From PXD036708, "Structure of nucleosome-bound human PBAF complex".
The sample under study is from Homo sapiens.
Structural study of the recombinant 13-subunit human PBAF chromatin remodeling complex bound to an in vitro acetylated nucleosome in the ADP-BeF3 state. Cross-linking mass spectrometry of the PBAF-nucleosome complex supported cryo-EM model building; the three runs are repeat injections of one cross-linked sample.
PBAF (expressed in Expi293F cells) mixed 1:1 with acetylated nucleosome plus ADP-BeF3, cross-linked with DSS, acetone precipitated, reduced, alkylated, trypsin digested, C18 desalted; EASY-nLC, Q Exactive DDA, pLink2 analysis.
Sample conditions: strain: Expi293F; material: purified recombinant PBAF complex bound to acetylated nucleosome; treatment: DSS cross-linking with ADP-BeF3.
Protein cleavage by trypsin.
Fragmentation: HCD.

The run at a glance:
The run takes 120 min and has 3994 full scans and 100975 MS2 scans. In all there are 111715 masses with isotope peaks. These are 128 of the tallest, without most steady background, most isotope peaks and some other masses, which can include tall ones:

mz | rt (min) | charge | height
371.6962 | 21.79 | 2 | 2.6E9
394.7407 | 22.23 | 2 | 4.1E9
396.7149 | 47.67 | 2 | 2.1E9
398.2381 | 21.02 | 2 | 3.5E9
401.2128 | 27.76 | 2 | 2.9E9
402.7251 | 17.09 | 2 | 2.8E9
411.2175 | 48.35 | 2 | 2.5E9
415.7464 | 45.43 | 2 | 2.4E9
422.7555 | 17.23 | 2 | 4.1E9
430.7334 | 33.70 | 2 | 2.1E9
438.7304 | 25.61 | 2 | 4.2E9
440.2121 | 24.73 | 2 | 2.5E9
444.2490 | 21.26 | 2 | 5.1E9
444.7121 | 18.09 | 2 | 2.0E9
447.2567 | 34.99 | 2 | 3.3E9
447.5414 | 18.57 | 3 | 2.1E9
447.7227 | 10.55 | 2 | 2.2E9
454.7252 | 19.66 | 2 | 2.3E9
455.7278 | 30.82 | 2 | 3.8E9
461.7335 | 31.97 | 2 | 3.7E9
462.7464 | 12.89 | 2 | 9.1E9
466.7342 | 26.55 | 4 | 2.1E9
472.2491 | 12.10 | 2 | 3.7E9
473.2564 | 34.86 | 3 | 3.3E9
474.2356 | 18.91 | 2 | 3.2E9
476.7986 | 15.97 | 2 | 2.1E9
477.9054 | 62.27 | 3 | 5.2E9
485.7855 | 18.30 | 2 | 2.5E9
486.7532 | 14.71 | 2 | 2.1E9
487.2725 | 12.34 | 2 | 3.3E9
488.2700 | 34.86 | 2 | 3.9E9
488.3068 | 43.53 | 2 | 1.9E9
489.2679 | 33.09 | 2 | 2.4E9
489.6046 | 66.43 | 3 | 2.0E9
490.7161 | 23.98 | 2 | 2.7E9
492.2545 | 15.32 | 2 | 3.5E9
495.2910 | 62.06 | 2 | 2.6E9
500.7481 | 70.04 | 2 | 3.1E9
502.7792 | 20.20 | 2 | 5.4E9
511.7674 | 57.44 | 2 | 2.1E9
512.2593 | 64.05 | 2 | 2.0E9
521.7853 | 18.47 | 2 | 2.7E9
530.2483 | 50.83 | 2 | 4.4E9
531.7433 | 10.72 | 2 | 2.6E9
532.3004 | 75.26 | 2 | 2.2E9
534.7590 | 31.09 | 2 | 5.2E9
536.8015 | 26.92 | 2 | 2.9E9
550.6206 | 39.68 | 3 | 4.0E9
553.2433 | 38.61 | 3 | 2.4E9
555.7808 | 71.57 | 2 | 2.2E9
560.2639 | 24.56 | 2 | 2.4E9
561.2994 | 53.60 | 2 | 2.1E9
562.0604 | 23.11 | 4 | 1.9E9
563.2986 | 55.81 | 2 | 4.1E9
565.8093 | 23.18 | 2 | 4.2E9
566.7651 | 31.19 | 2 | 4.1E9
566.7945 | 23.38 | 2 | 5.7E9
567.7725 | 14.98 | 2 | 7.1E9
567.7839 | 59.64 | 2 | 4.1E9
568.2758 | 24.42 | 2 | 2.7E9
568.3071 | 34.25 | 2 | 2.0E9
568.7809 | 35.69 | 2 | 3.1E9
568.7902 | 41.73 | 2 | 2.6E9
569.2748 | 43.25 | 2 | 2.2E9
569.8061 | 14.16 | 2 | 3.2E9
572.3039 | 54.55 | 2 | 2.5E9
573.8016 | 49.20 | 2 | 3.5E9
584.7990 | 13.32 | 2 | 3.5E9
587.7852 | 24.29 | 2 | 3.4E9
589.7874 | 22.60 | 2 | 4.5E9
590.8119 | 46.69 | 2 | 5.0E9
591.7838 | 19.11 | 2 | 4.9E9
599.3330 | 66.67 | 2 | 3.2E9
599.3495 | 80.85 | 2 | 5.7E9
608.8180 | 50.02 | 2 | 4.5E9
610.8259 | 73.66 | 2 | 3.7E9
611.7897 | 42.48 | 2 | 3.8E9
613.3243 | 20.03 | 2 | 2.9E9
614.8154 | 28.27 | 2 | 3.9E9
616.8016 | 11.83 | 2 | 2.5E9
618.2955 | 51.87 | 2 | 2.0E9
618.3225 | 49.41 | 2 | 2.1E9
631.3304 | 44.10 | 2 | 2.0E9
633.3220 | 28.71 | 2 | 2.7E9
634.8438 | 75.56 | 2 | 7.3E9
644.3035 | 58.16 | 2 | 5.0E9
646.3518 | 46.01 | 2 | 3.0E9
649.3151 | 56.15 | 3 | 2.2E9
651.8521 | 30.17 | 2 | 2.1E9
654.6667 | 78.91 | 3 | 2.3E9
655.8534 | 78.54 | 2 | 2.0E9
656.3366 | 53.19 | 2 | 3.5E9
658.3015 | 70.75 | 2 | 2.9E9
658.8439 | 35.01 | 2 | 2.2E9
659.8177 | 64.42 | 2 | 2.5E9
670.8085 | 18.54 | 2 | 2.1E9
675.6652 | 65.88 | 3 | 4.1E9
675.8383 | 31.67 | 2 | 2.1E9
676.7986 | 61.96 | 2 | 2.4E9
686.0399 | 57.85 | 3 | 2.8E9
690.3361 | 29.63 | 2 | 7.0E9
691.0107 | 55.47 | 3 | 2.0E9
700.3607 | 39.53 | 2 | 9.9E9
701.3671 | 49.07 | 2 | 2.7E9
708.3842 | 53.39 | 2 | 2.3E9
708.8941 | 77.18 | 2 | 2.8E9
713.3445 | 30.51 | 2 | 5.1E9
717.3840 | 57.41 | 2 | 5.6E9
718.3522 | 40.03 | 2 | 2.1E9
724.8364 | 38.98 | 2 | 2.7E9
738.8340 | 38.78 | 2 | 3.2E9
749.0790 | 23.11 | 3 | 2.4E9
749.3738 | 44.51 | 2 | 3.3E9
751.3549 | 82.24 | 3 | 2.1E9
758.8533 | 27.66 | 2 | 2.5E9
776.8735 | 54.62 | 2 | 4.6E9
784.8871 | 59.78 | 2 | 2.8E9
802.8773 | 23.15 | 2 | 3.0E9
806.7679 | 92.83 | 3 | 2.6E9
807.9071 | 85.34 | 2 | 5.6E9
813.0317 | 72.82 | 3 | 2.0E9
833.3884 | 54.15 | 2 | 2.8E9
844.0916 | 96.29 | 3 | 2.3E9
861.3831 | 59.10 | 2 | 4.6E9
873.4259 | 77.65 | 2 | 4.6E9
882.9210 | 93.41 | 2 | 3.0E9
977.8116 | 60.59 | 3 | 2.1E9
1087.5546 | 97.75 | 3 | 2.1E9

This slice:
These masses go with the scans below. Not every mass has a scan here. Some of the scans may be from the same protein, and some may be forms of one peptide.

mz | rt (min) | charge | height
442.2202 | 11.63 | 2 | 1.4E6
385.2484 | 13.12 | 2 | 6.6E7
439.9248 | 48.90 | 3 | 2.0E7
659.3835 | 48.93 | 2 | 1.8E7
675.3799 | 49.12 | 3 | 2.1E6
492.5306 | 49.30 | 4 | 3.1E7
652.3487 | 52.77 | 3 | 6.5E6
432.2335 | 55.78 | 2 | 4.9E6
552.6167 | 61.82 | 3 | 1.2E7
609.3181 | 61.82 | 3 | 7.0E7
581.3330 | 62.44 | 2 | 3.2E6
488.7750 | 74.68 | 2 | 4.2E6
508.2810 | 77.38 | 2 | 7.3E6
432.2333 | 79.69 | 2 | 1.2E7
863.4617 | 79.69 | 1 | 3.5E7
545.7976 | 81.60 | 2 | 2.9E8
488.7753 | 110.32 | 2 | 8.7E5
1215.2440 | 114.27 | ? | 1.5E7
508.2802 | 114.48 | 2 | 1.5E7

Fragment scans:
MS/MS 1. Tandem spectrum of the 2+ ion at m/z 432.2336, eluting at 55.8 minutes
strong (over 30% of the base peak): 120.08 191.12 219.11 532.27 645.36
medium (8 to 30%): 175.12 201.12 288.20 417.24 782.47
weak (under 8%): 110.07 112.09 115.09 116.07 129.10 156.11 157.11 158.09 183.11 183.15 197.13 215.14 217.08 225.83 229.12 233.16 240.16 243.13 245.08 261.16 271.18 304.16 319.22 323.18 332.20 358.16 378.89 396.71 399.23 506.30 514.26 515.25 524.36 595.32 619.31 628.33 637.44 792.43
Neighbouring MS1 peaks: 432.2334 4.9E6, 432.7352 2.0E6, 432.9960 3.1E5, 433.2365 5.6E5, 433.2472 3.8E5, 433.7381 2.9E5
Candidate: AFLDELR, 99%
Labelled peaks:
120.08	imm F
645.36	y5
191.12	a2
532.27	y4
219.11	b2
175.12	y1
288.20	y2
417.24	y3
201.12	internal-LD-CO
229.12	internal-LD
158.09	y1-NH3
396.71	y6(2+)
233.16	internal-FL-CO
271.18	y2-NH3
323.18	y5(2+)
245.08	internal-DE
792.43	y6
358.16	internal-LDE
215.14	internal-EL-CO
332.20	b3
112.09	imm R-NH3
217.08	internal-DE-CO
261.16	internal-FL
515.25	y4-NH3
514.26	y4-H2O
243.13	internal-EL
628.33	y5-NH3
157.11	y1-H2O

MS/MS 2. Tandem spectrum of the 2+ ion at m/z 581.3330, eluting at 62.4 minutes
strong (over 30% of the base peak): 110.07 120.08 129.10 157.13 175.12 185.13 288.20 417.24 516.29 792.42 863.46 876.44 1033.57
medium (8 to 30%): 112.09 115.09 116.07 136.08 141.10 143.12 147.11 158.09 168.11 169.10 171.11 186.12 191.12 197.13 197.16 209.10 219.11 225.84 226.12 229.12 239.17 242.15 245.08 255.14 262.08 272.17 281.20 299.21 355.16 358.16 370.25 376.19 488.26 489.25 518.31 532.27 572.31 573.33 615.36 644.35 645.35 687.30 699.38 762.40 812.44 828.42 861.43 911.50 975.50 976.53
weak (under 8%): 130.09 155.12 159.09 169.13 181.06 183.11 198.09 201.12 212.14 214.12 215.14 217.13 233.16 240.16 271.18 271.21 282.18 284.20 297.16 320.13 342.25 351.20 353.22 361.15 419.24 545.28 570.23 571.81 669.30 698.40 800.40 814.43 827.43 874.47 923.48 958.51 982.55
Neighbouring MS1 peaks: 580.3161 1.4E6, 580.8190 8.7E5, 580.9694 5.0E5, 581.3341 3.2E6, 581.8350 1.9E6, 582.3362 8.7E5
Compared with scan 1, this peptide measures about 298.20 Da heavier. Recurring here: that scan's y1, y2, y3, y4, y5 and y6.
Candidate: KGLAFLDELR, 99%
Labelled peaks:
1033.57	y9
175.12	y1
120.08	imm F
863.46	y7
288.20	y2
792.42	y6
417.24	y3
645.35	y5
158.09	y1-NH3
242.15	internal-GLA
169.10	b2-NH3
186.12	b2
532.27	y4
299.21	b3
112.09	imm R-NH3
370.25	b4
376.19	internal-FLD
281.20	b3-H2O
358.16	internal-LDE
168.11	b2-H2O
271.18	y2-NH3
874.47	b8
282.18	b3-NH3
271.21	a3
342.25	a4
353.22	b4-NH3

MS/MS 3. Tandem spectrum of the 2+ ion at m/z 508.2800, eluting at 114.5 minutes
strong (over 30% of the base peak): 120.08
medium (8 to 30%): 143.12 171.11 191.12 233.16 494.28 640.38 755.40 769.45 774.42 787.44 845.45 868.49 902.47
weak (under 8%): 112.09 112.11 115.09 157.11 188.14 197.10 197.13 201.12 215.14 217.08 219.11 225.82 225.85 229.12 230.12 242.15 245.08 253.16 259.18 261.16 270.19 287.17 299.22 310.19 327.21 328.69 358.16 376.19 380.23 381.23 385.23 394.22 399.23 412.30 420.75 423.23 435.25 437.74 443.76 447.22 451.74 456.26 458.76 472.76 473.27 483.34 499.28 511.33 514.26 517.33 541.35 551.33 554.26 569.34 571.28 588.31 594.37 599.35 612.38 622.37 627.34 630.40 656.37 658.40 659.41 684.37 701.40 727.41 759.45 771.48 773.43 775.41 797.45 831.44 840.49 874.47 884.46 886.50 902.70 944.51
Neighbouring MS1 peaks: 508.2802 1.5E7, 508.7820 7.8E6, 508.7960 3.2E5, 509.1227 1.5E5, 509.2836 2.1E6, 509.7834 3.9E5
Candidate: no reliable match

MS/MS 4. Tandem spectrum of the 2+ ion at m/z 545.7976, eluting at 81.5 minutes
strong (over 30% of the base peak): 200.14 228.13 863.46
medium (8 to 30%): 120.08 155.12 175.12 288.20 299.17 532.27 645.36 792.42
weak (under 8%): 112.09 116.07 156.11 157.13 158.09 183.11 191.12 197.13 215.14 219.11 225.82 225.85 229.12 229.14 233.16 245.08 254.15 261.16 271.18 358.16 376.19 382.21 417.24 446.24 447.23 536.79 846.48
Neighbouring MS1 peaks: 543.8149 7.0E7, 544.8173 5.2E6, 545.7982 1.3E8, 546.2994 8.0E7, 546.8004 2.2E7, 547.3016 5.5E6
Compared with scan 2, this peptide measures about 71.07 Da lighter. Recurring here: scan 2's y1, y2, y3, y4, y5, y6 and y7. Moved by the same mass: that scan's b3 to 228.13 (b2 here), b4 to 299.17 (b3 here).
Candidate: [Carbamidomethyl]-GLAFLDELR, 70%
Labelled peaks:
200.14	a2
863.46	y7
228.13	b2
792.42	y6
645.36	y5
299.17	b3
175.12	y1
532.27	y4
288.20	y2
120.08	imm F
417.24	y3
191.12	internal-AF-CO
219.11	internal-AF
158.09	y1-NH3
271.18	a3
446.24	b4
245.08	internal-DE
358.16	internal-LDE
536.79	p-H2O(2+)
233.16	internal-FL-CO
376.19	internal-FLD
112.09	imm R-NH3
229.12	internal-LD
261.16	internal-FL

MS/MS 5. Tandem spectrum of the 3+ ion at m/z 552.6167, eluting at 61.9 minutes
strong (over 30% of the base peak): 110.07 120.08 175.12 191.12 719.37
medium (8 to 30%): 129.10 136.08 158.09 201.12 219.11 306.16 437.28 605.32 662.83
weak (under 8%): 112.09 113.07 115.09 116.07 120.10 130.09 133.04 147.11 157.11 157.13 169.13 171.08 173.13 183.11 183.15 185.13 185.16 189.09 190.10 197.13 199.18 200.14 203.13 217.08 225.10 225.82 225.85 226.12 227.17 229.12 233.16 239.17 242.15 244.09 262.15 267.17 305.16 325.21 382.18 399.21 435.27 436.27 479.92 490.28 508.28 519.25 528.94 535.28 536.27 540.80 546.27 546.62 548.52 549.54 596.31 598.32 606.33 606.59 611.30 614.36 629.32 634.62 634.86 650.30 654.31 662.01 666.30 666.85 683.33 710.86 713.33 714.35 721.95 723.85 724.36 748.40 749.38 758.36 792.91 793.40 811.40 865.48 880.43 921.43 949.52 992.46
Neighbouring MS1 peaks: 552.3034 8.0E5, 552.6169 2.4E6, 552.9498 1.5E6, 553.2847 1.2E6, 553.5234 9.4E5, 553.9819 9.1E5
Relative to scan 1, this peptide measures about 792.38 Da heavier. Recurring here: scan 1's b2 and y1. Shifted by that mass, divided by the ion's charge: that scan's y5(2+) to 719.37 (y11(2+) here), y6(2+) to 792.91 (y12(2+) here).
Candidate: AFLDELRQFHHSR, 99%
Labelled peaks:
120.08	imm F
110.07	imm H
175.12	y1
191.12	a2
719.37	y11(2+)
662.83	y10(2+)
201.12	internal-LD-CO
219.11	b2
158.09	y1-NH3
605.32	y9(2+)
793.40	y6-H2O
546.62	p-H2O(3+)
262.15	y2
229.12	internal-LD
112.09	imm R-NH3
399.21	y3
536.27	y4
792.91	y12(2+)
540.80	y8(2+)
710.86	y11-NH3(2+)
479.92	y11(3+)
683.33	y5
157.11	y1-H2O
629.32	b10(2+)
654.31	y10-NH3(2+)
811.40	y6
528.94	y12(3+)
382.18	y3-NH3
225.10	internal-HS
596.31	y9-H2O(2+)
666.30	y5-NH3
519.25	y4-NH3

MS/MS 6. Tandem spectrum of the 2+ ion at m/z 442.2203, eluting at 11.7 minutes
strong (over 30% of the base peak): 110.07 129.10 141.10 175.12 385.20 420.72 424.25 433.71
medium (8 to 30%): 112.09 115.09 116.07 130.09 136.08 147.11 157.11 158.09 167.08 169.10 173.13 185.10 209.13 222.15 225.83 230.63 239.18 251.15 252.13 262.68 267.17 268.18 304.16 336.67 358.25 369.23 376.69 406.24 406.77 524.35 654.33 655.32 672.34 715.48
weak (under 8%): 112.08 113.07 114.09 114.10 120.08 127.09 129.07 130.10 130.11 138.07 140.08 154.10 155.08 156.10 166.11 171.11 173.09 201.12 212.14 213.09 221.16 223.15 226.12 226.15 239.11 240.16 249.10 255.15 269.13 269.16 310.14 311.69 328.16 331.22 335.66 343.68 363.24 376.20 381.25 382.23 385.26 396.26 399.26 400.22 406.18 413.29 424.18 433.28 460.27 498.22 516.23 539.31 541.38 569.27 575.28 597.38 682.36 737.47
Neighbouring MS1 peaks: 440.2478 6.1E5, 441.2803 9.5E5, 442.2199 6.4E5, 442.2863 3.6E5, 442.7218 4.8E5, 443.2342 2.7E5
Candidate: [Carbamyl]-APPDERR, 85%
Labelled peaks:
175.12	y1
433.71	p-NH3(2+)
385.20	y6(2+)
112.09	imm R-NH3
158.09	y1-NH3
655.32	y5-NH3
336.67	y5(2+)
672.34	y5
654.33	y5-H2O
376.69	y6-NH3(2+)
157.11	y1-H2O
460.27	y3
331.22	y2
376.20	y6-H2O(2+)
424.18	b4
310.14	internal-PPD
575.28	y4
328.16	y5-NH3(2+)

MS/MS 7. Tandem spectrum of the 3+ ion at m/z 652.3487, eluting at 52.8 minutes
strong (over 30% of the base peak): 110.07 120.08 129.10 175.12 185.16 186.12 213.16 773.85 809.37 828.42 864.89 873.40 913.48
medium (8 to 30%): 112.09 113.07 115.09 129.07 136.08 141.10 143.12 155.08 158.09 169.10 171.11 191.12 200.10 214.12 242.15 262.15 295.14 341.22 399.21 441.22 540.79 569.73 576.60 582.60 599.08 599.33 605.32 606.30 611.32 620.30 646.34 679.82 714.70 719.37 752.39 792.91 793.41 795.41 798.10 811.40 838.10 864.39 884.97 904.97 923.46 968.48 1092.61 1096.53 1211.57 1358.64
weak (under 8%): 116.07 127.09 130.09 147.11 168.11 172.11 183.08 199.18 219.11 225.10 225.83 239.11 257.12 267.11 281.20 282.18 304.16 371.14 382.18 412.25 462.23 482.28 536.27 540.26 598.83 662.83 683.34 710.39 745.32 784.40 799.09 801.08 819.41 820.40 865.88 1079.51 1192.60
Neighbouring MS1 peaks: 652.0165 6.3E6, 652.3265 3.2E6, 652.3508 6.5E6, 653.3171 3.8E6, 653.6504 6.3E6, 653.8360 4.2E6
Candidate: KGLAFLDELRQFHHSR as its M+1 isotope, 99%
Labelled peaks:
110.07	imm H
120.08	imm F
913.48	y15(2+)
175.12	y1
186.12	b2
828.42	y13(2+)
793.41	y12(2+) iso1
646.34	p-NH3(3+)
792.91	y12(2+)
540.79	y8(2+)
605.32	y9(2+)
242.15	internal-GLA
884.97	y14(2+)
169.10	b2-NH3
141.10	b3-H2O(2+)
719.37	y11(2+)
811.40	y6
112.09	imm R-NH3
158.09	y1-NH3
399.21	y3
262.15	y2
904.97	y15-NH3(2+)
662.83	y10(2+)
1192.60	y9-NH3
536.27	y4
683.34	y5
168.11	b2-H2O
819.41	y13-H2O(2+)
282.18	b3-NH3
281.20	b3-H2O
382.18	y3-NH3
784.40	y12-NH3(2+)

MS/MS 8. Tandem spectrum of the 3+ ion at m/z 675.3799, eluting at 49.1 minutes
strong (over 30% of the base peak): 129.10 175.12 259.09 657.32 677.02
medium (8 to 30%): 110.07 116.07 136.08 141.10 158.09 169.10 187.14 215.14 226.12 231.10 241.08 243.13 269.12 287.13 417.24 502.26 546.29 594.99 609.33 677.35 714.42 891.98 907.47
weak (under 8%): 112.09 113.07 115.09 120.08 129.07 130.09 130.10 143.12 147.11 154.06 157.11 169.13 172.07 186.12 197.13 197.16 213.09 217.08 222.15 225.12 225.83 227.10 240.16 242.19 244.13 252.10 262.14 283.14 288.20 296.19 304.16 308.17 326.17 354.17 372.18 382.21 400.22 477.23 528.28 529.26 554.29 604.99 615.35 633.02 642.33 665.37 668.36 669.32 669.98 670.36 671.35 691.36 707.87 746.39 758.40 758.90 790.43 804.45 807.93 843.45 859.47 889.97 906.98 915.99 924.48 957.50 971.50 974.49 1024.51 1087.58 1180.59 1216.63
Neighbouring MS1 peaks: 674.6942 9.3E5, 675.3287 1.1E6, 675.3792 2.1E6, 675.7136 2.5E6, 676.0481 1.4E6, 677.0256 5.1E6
Candidate: KIPAVGGK[Carbamidomethyl]ELDLHGLYTR, 70%
Labelled peaks:
175.12	y1
136.08	imm Y
891.98	y16(2+)
110.07	imm H
158.09	y1-NH3
594.99	y16(3+)
609.33	y5
112.09	imm R-NH3
859.47	y7
197.13	b4-NH3(2+)
746.39	y6
758.90	y13(2+) iso1
807.93	y14(2+)
758.40	y13(2+)
242.19	b2
843.45	y15(2+)
1216.63	y10
974.49	y8
157.11	y1-H2O
382.21	internal-PAVGG

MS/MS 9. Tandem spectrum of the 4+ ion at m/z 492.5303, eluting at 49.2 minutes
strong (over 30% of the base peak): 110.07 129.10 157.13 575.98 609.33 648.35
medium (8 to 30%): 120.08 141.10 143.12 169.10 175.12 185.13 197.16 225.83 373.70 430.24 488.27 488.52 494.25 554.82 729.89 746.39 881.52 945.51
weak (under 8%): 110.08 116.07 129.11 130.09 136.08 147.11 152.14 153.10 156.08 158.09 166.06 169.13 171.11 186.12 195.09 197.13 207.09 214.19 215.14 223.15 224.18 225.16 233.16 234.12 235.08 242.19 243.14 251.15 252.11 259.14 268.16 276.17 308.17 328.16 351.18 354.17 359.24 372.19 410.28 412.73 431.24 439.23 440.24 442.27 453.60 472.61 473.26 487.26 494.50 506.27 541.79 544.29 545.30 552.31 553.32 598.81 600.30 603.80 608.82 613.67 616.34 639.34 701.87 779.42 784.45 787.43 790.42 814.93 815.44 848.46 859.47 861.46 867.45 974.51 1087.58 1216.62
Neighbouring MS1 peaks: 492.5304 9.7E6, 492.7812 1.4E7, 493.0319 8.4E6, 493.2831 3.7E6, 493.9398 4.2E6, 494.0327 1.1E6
Candidate: KIPAVGGKELDLHGLYTR, 99%
Labelled peaks:
110.07	imm H
575.98	y16(3+)
609.33	y5
488.27	p-NH3(4+)
488.52	p-NH3(4+) iso1
430.24	y7(2+)
175.12	y1
746.39	y6
373.70	y6(2+)
729.89	y13(2+)
554.82	b11(2+)
859.47	y7
136.08	imm Y
974.51	y8
242.19	b2
439.23	y3
779.42	y14(2+)
1087.58	y9
613.67	y17(3+)
225.16	b2-NH3
158.09	y1-NH3
259.14	y2-NH3
815.44	y15(2+) iso1
552.31	y4
814.93	y15(2+)
1216.62	y10
268.16	internal-PAV
224.18	b2-H2O
197.13	b4-NH3(2+)
308.17	internal-LHG
600.30	y10-NH3(2+)
608.82	y10(2+)
372.19	internal-GGKE
453.60	b13(3+)
472.61	b14(3+)
410.28	b4
214.19	a2
544.29	y9(2+)
129.11	imm R
276.17	y2

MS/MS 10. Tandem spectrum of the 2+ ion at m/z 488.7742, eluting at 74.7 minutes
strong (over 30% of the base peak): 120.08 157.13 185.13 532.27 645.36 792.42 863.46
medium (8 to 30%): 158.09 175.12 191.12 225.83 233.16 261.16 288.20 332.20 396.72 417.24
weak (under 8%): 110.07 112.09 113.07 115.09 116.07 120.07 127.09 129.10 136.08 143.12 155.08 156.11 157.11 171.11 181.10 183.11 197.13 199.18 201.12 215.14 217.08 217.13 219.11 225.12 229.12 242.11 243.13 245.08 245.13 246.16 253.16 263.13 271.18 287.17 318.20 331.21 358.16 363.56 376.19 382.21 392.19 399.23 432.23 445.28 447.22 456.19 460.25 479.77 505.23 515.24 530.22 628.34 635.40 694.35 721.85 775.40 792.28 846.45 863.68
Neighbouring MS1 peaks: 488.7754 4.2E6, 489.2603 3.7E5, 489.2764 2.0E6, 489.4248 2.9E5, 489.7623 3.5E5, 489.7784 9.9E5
Compared with scan 1, the neutral mass is about 113.08 Da heavier. Recurring here: scan 1's y1, y2, y3, y4, y5, y6 and y6(2+). Moved by the same mass: scan 1's b2 to 332.20 (b3 here), b3 to 445.28 (b4 here).
Candidate: LAFLDELR, 99%
Labelled peaks:
120.08	imm F
792.42	y6
157.13	a2
185.13	b2
532.27	y4
645.36	y5
863.46	y7
175.12	y1
288.20	y2
396.72	y6(2+)
233.16	internal-FL-CO
417.24	y3
332.20	b3
158.09	y1-NH3
191.12	internal-AF-CO
261.16	internal-FL
245.08	internal-DE
271.18	y2-NH3
219.11	internal-AF
229.12	internal-LD
376.19	internal-FLD
358.16	internal-LDE
217.08	internal-DE-CO
112.09	imm R-NH3
215.14	internal-EL-CO
515.24	y4-NH3
445.28	b4
201.12	internal-LD-CO
505.23	internal-FLDE
479.77	p-H2O(2+)
399.23	y3-H2O
432.23	y7(2+)
775.40	y6-NH3
243.13	internal-EL
447.22	internal-AFLD
225.12	internal-EL-H2O
157.11	y1-H2O

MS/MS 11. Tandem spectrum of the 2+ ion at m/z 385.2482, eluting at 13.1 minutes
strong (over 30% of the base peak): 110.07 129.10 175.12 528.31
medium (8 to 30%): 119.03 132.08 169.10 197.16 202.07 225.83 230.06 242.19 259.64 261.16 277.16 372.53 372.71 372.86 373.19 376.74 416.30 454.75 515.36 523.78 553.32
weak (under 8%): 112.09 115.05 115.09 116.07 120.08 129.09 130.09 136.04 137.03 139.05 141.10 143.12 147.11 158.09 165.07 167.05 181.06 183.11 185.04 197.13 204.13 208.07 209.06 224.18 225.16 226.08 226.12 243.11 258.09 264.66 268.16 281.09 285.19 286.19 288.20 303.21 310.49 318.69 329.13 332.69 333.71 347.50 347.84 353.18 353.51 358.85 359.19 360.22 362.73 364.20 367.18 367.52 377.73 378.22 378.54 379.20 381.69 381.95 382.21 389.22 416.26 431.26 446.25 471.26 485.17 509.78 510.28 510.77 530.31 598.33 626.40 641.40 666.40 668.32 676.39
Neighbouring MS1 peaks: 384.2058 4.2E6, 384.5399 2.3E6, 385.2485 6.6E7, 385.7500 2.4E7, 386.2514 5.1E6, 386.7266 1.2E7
Candidate: KIPAVGGK, 99%
Labelled peaks:
129.10	y1-H2O
528.31	y6
242.19	b2
376.74	p-NH3(2+)
261.16	y3
147.11	y1
641.40	y7
204.13	y2
360.22	y4
130.09	y1-NH3
197.13	b4-NH3(2+)
225.16	b2-NH3
264.66	y6(2+)
431.26	y5
224.18	b2-H2O

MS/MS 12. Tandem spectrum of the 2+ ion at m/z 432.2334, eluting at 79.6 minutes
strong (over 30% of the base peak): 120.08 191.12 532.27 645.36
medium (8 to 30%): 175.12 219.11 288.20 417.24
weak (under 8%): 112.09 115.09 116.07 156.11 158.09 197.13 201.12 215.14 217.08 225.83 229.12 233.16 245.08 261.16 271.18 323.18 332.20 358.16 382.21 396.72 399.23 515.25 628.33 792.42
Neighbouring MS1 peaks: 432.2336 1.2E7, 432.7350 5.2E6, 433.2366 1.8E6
The same precursor as scan 1, but 24 min later. Shared peaks include scan 1's y1, y2, y3, y4, y5, y5(2+), y6 and y6(2+).
Candidate: AFLDELR, 99%
Labelled peaks:
120.08	imm F
645.36	y5
191.12	a2
532.27	y4
219.11	b2
288.20	y2
175.12	y1
417.24	y3
158.09	y1-NH3
229.12	internal-LD
245.08	internal-DE
271.18	y2-NH3
396.72	y6(2+)
233.16	internal-FL-CO
792.42	y6
323.18	y5(2+)
358.16	internal-LDE
332.20	b3
217.08	internal-DE-CO
201.12	internal-LD-CO
515.25	y4-NH3
261.16	internal-FL
112.09	imm R-NH3
628.33	y5-NH3
399.23	y3-H2O

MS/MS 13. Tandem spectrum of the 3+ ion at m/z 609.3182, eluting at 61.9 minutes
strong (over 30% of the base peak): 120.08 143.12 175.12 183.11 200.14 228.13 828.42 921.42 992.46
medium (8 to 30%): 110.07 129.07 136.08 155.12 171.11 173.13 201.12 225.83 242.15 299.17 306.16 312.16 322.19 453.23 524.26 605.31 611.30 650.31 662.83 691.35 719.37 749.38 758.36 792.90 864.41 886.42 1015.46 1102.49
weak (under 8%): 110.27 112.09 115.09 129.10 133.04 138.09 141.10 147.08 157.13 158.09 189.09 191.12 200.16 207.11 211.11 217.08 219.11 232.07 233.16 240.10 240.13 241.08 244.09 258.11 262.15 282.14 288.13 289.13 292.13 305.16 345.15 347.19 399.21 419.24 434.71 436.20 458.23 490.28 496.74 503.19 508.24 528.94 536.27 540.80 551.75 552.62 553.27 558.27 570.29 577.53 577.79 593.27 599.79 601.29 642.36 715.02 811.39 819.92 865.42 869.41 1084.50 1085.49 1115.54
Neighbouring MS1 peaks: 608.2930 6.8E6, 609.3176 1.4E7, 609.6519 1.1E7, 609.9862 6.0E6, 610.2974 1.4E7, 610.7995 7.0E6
Compared with scan 5, this peptide measures about 170.10 Da heavier. The two peak together, so the shorter may have broken off the longer in the ion source. Recurring here: that scan's y4, y6, y8(2+), y9(2+), y10(2+), y11(2+), y12(2+) and y12(3+).
Candidate: GLAFLDELRQFHHSR, 99%
Labelled peaks:
143.12	a2
120.08	imm F
828.42	y13(2+)
175.12	y1
171.11	b2
110.07	imm H
792.90	y12(2+)
719.37	y11(2+)
242.15	b3
605.31	y9(2+)
662.83	y10(2+)
552.62	y13(3+)
158.09	y1-NH3
540.80	y8(2+)
262.15	y2
536.27	y4
811.39	y6
399.21	y3
528.94	y12(3+)
112.09	imm R-NH3
Probable second peptide in the scan: NLAGDVC[Carbamidomethyl]AIMR [z=2] - b2 228.13, b3 299.17, y2 306.16, y3 419.24, y4 490.28, b6 570.29, y5 650.31, y6 749.38, y7 864.41, y8 921.42, y9 992.46

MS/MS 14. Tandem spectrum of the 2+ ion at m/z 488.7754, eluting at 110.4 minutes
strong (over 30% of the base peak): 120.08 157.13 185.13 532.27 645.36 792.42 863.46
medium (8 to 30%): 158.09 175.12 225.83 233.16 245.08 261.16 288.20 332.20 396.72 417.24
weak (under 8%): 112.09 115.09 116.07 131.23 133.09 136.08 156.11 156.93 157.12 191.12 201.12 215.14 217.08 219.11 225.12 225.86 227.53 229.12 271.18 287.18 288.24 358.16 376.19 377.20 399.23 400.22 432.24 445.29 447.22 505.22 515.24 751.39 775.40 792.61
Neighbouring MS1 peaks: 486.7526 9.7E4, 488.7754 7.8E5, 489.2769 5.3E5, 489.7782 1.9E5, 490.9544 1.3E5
Same precursor as scan 10, but 36 min later. Shared peaks include scan 10's y2, y3, y4, y5, y6, y6(2+), y7 and y7(2+).
Candidate: LAFLDELR, 99%
Labelled peaks:
120.08	imm F
792.42	y6
157.13	a2
185.13	b2
645.36	y5
532.27	y4
863.46	y7
175.12	y1
288.20	y2
233.16	internal-FL-CO
396.72	y6(2+)
417.24	y3
332.20	b3
158.09	y1-NH3
261.16	internal-FL
245.08	internal-DE
191.12	internal-AF-CO
271.18	y2-NH3
358.16	internal-LDE
219.11	internal-AF
376.19	internal-FLD
229.12	internal-LD
217.08	internal-DE-CO
399.23	y3-H2O
201.12	internal-LD-CO
775.40	y6-NH3
515.24	y4-NH3
432.24	y7(2+)
112.09	imm R-NH3
445.29	b4
400.22	y3-NH3

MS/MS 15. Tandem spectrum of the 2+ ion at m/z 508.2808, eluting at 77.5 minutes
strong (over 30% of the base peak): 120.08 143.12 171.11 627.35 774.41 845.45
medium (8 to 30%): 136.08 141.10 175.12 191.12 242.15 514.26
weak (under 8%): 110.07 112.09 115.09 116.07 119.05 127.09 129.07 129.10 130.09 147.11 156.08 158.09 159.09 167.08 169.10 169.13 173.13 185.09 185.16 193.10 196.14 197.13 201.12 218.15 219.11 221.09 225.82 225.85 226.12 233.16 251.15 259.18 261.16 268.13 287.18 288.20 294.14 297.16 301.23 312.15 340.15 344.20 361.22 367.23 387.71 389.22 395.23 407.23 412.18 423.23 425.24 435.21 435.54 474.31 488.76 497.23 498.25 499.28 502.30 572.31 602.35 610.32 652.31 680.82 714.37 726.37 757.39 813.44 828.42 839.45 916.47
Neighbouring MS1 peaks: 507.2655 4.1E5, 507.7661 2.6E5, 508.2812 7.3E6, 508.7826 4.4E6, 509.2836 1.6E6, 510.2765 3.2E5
Compared with scan 13, the neutral mass is about 810.39 Da lighter. Recurring here: scan 13's b2, b3 and y1. Shifted by that mass, divided by the ion's charge: that scan's y12(2+) to 387.71 (y6(2+) here), y13(2+) to 423.23 (y7(2+) here).
Candidate: GLAFLD[Dehydrated]ELR, 60% / GLAFLDE[Dehydrated]LR, 30%
The peaks do not settle the modification site.
Labelled peaks (top candidate):
143.12	a2
845.45	y7
171.11	b2
627.35	y5
774.41	y6
120.08	imm F
242.15	b3
514.26	y4
191.12	internal-AF-CO
175.12	y1
219.11	internal-AF
423.23	y7(2+)
340.15	internal-LD[Dehydrated]E
499.28	p-H2O(2+)
233.16	internal-FL-CO
288.20	y2
158.09	y1-NH3
389.22	b4
387.71	y6(2+)
361.22	a4
112.09	imm R-NH3
757.39	y6-NH3
828.42	y7-NH3
497.23	y4-NH3
610.32	y5-NH3
474.31	a5
502.30	b5
261.16	internal-FL

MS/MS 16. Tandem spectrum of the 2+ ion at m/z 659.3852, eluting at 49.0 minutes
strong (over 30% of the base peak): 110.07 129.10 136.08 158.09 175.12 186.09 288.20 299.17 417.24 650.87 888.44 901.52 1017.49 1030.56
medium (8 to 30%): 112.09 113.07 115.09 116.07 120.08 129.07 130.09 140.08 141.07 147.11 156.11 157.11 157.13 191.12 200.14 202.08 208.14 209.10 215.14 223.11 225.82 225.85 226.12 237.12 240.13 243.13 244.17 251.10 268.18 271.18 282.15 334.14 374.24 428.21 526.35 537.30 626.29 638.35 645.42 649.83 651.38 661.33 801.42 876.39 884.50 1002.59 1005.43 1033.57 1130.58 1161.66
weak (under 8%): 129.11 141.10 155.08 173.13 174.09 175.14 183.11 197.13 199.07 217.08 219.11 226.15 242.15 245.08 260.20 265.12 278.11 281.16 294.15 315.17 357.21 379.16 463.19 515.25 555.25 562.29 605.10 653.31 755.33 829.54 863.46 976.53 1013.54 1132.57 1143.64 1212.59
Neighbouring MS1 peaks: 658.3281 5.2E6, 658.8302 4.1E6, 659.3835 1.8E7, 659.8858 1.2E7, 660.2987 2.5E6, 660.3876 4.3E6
Compared with scan 2, this peptide measures about 156.10 Da heavier. Shared peaks include that scan's y1, y2, y3, y7 and y9. Shifted by that mass: scan 2's b4 to 526.35 (b5 here), b8 to 1030.56 (b9 here).
Candidate: RKGLAFLDELR, 99%
Labelled peaks:
158.09	y1-NH3
175.12	y1
288.20	y2
901.52	b8
650.87	p-NH3(2+)
417.24	y3
1030.56	b9
120.08	imm F
157.11	y1-H2O
112.09	imm R-NH3
1033.57	y9
271.18	y2-NH3
1161.66	y10
884.50	b8-NH3
268.18	b2-NH3
526.35	b5
1143.64	b10
129.11	a1
863.46	y7
515.25	y4-NH3
976.53	y8
242.15	internal-GLA
1013.54	b9-NH3

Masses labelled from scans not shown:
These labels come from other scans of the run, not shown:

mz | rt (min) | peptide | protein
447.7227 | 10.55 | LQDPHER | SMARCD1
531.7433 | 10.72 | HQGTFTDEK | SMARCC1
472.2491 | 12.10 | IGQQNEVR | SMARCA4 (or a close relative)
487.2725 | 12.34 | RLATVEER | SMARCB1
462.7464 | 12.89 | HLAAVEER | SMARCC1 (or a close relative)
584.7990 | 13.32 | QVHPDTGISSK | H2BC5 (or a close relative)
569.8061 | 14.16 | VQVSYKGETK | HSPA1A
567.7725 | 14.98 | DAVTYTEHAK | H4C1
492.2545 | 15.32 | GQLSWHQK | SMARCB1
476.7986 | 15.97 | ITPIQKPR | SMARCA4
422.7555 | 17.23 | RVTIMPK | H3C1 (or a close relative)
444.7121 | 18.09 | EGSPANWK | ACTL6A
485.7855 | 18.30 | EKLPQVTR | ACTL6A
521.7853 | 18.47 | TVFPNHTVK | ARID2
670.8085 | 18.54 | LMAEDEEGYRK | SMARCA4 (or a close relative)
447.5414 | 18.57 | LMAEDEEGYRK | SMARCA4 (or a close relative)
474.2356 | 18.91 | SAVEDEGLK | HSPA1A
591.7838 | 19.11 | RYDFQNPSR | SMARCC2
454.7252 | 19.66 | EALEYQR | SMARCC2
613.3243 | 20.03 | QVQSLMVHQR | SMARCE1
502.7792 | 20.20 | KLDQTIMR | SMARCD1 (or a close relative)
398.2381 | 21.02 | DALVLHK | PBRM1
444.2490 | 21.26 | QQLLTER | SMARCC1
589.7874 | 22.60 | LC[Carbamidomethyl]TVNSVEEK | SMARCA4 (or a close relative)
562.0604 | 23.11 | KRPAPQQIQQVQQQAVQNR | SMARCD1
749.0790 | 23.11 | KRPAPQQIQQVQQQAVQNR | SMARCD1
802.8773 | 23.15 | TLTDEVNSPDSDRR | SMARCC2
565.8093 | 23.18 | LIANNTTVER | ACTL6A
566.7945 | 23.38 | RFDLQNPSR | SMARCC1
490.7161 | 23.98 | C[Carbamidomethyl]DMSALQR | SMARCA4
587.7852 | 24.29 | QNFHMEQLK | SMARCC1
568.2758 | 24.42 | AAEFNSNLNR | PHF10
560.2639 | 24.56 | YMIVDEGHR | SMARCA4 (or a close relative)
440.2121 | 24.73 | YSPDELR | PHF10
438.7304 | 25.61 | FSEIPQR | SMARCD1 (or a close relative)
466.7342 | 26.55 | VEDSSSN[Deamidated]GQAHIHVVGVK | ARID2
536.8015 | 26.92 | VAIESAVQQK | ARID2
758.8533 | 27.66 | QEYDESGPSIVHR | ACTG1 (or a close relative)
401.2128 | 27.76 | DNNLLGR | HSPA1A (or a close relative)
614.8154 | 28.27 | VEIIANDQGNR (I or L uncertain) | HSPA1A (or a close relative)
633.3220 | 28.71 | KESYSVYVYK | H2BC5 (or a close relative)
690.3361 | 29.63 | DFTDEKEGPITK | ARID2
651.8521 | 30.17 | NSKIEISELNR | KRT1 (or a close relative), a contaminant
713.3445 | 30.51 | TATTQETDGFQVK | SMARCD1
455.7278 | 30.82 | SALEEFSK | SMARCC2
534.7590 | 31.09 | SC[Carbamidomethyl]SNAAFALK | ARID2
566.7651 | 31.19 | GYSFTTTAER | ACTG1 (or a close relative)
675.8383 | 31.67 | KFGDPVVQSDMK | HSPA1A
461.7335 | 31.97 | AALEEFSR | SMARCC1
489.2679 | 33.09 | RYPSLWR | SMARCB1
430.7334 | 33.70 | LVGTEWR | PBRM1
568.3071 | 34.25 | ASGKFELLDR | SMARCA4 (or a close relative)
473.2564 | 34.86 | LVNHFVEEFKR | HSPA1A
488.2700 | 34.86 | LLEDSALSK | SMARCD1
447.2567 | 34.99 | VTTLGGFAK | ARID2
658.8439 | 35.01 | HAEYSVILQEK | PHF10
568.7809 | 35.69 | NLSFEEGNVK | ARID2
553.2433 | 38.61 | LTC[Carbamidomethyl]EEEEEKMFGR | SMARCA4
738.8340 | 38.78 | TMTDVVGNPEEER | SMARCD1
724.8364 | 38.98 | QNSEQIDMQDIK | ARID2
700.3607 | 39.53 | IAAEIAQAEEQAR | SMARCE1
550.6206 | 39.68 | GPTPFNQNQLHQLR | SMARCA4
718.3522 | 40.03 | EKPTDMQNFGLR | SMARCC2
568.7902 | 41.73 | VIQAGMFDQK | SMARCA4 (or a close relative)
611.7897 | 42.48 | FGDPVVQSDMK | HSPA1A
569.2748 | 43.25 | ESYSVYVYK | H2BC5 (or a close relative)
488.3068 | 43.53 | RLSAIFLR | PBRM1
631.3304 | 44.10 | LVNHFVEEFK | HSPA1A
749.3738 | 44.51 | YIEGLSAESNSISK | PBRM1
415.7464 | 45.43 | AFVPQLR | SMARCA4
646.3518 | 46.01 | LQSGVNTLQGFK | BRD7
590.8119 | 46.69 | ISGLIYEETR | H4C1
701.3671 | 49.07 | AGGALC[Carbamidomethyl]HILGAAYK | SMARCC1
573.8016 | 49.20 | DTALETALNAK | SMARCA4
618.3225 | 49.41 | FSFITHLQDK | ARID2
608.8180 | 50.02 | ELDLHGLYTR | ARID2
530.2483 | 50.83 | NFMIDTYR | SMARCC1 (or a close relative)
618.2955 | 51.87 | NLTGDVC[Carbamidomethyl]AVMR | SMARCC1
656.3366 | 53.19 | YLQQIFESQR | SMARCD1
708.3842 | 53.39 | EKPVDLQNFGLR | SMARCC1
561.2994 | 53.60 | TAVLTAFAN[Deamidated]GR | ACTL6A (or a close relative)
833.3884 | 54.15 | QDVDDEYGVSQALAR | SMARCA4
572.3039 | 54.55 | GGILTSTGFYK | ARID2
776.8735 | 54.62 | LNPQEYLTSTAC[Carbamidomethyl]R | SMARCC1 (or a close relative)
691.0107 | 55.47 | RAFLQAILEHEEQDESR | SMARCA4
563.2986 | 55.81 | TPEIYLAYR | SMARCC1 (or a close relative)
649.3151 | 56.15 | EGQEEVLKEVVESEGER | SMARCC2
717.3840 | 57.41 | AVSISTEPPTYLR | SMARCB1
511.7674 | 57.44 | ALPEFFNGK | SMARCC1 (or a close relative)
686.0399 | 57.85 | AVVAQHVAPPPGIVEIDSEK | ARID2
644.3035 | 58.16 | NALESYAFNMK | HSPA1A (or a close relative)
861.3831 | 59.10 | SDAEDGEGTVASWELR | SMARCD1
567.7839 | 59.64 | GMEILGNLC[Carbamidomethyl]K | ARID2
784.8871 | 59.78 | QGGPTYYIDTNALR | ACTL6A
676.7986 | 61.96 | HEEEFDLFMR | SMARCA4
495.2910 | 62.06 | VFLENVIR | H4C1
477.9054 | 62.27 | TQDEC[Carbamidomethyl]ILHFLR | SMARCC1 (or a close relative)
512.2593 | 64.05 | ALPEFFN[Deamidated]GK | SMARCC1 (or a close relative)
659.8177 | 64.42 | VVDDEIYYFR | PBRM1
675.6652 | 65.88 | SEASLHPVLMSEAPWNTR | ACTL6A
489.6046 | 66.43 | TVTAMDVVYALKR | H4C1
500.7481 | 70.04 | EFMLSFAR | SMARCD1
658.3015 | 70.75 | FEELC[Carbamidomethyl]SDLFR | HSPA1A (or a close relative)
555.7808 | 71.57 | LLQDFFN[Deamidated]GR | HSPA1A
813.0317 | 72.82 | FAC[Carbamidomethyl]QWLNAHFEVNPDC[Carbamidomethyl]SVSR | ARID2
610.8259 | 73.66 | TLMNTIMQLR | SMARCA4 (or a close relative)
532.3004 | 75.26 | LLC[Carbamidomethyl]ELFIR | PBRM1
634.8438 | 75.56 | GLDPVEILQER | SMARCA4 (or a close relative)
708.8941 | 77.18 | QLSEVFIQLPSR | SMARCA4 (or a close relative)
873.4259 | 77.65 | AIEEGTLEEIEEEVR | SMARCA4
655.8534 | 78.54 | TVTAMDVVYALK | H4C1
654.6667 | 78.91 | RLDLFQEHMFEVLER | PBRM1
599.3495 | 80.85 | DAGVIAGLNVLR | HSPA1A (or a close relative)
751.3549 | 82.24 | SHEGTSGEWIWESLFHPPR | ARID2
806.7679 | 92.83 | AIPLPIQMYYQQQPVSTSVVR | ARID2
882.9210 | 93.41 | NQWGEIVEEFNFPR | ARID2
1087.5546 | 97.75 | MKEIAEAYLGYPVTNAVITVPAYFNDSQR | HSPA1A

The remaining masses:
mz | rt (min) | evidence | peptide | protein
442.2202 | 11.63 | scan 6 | [Carbamyl]-APPDERR | ARID2
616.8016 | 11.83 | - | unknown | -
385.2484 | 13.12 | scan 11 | KIPAVGGK | ARID2
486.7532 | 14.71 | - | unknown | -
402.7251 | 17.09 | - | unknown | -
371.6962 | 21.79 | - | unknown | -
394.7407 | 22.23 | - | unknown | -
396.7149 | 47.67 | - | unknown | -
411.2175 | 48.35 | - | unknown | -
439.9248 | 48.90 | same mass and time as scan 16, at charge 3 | RKGLAFLDELR | ARID2
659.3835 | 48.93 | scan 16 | RKGLAFLDELR | ARID2
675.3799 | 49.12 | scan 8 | KIPAVGGK[Carbamidomethyl]ELDLHGLYTR (uncertain) | ARID2, if the peptide is right
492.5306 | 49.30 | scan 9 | KIPAVGGKELDLHGLYTR | ARID2
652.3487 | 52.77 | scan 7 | KGLAFLDELRQFHHSR as its M+1 isotope | ARID2
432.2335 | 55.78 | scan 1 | AFLDELR | ARID2
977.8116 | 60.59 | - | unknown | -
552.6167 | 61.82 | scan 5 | AFLDELRQFHHSR | ARID2
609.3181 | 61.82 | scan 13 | GLAFLDELRQFHHSR | ARID2
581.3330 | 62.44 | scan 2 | KGLAFLDELR | ARID2
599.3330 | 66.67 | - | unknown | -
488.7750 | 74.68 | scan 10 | LAFLDELR | ARID2
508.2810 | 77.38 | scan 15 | GLAFLD[Dehydrated]ELR (site uncertain) | ARID2
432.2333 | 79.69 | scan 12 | AFLDELR | ARID2
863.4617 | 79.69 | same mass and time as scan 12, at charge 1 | AFLDELR | ARID2
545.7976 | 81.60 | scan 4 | [Carbamidomethyl]-GLAFLDELR (uncertain) | ARID2, if the peptide is right
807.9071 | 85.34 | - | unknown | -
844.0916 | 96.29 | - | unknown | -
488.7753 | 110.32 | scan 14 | LAFLDELR | ARID2
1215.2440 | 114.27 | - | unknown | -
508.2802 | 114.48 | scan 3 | unknown | -

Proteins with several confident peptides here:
- Scans 1, 2, 5, 6, 7, 9, 10, 11, 12, 13, 14, 15 and 16: 11 peptides of AT-rich interactive domain-containing protein 2 (ARID2, Q68CP9). These scans cover residues 8-30 and 36-53 of its 1835 residues. Scans 4 and 8 may belong here too.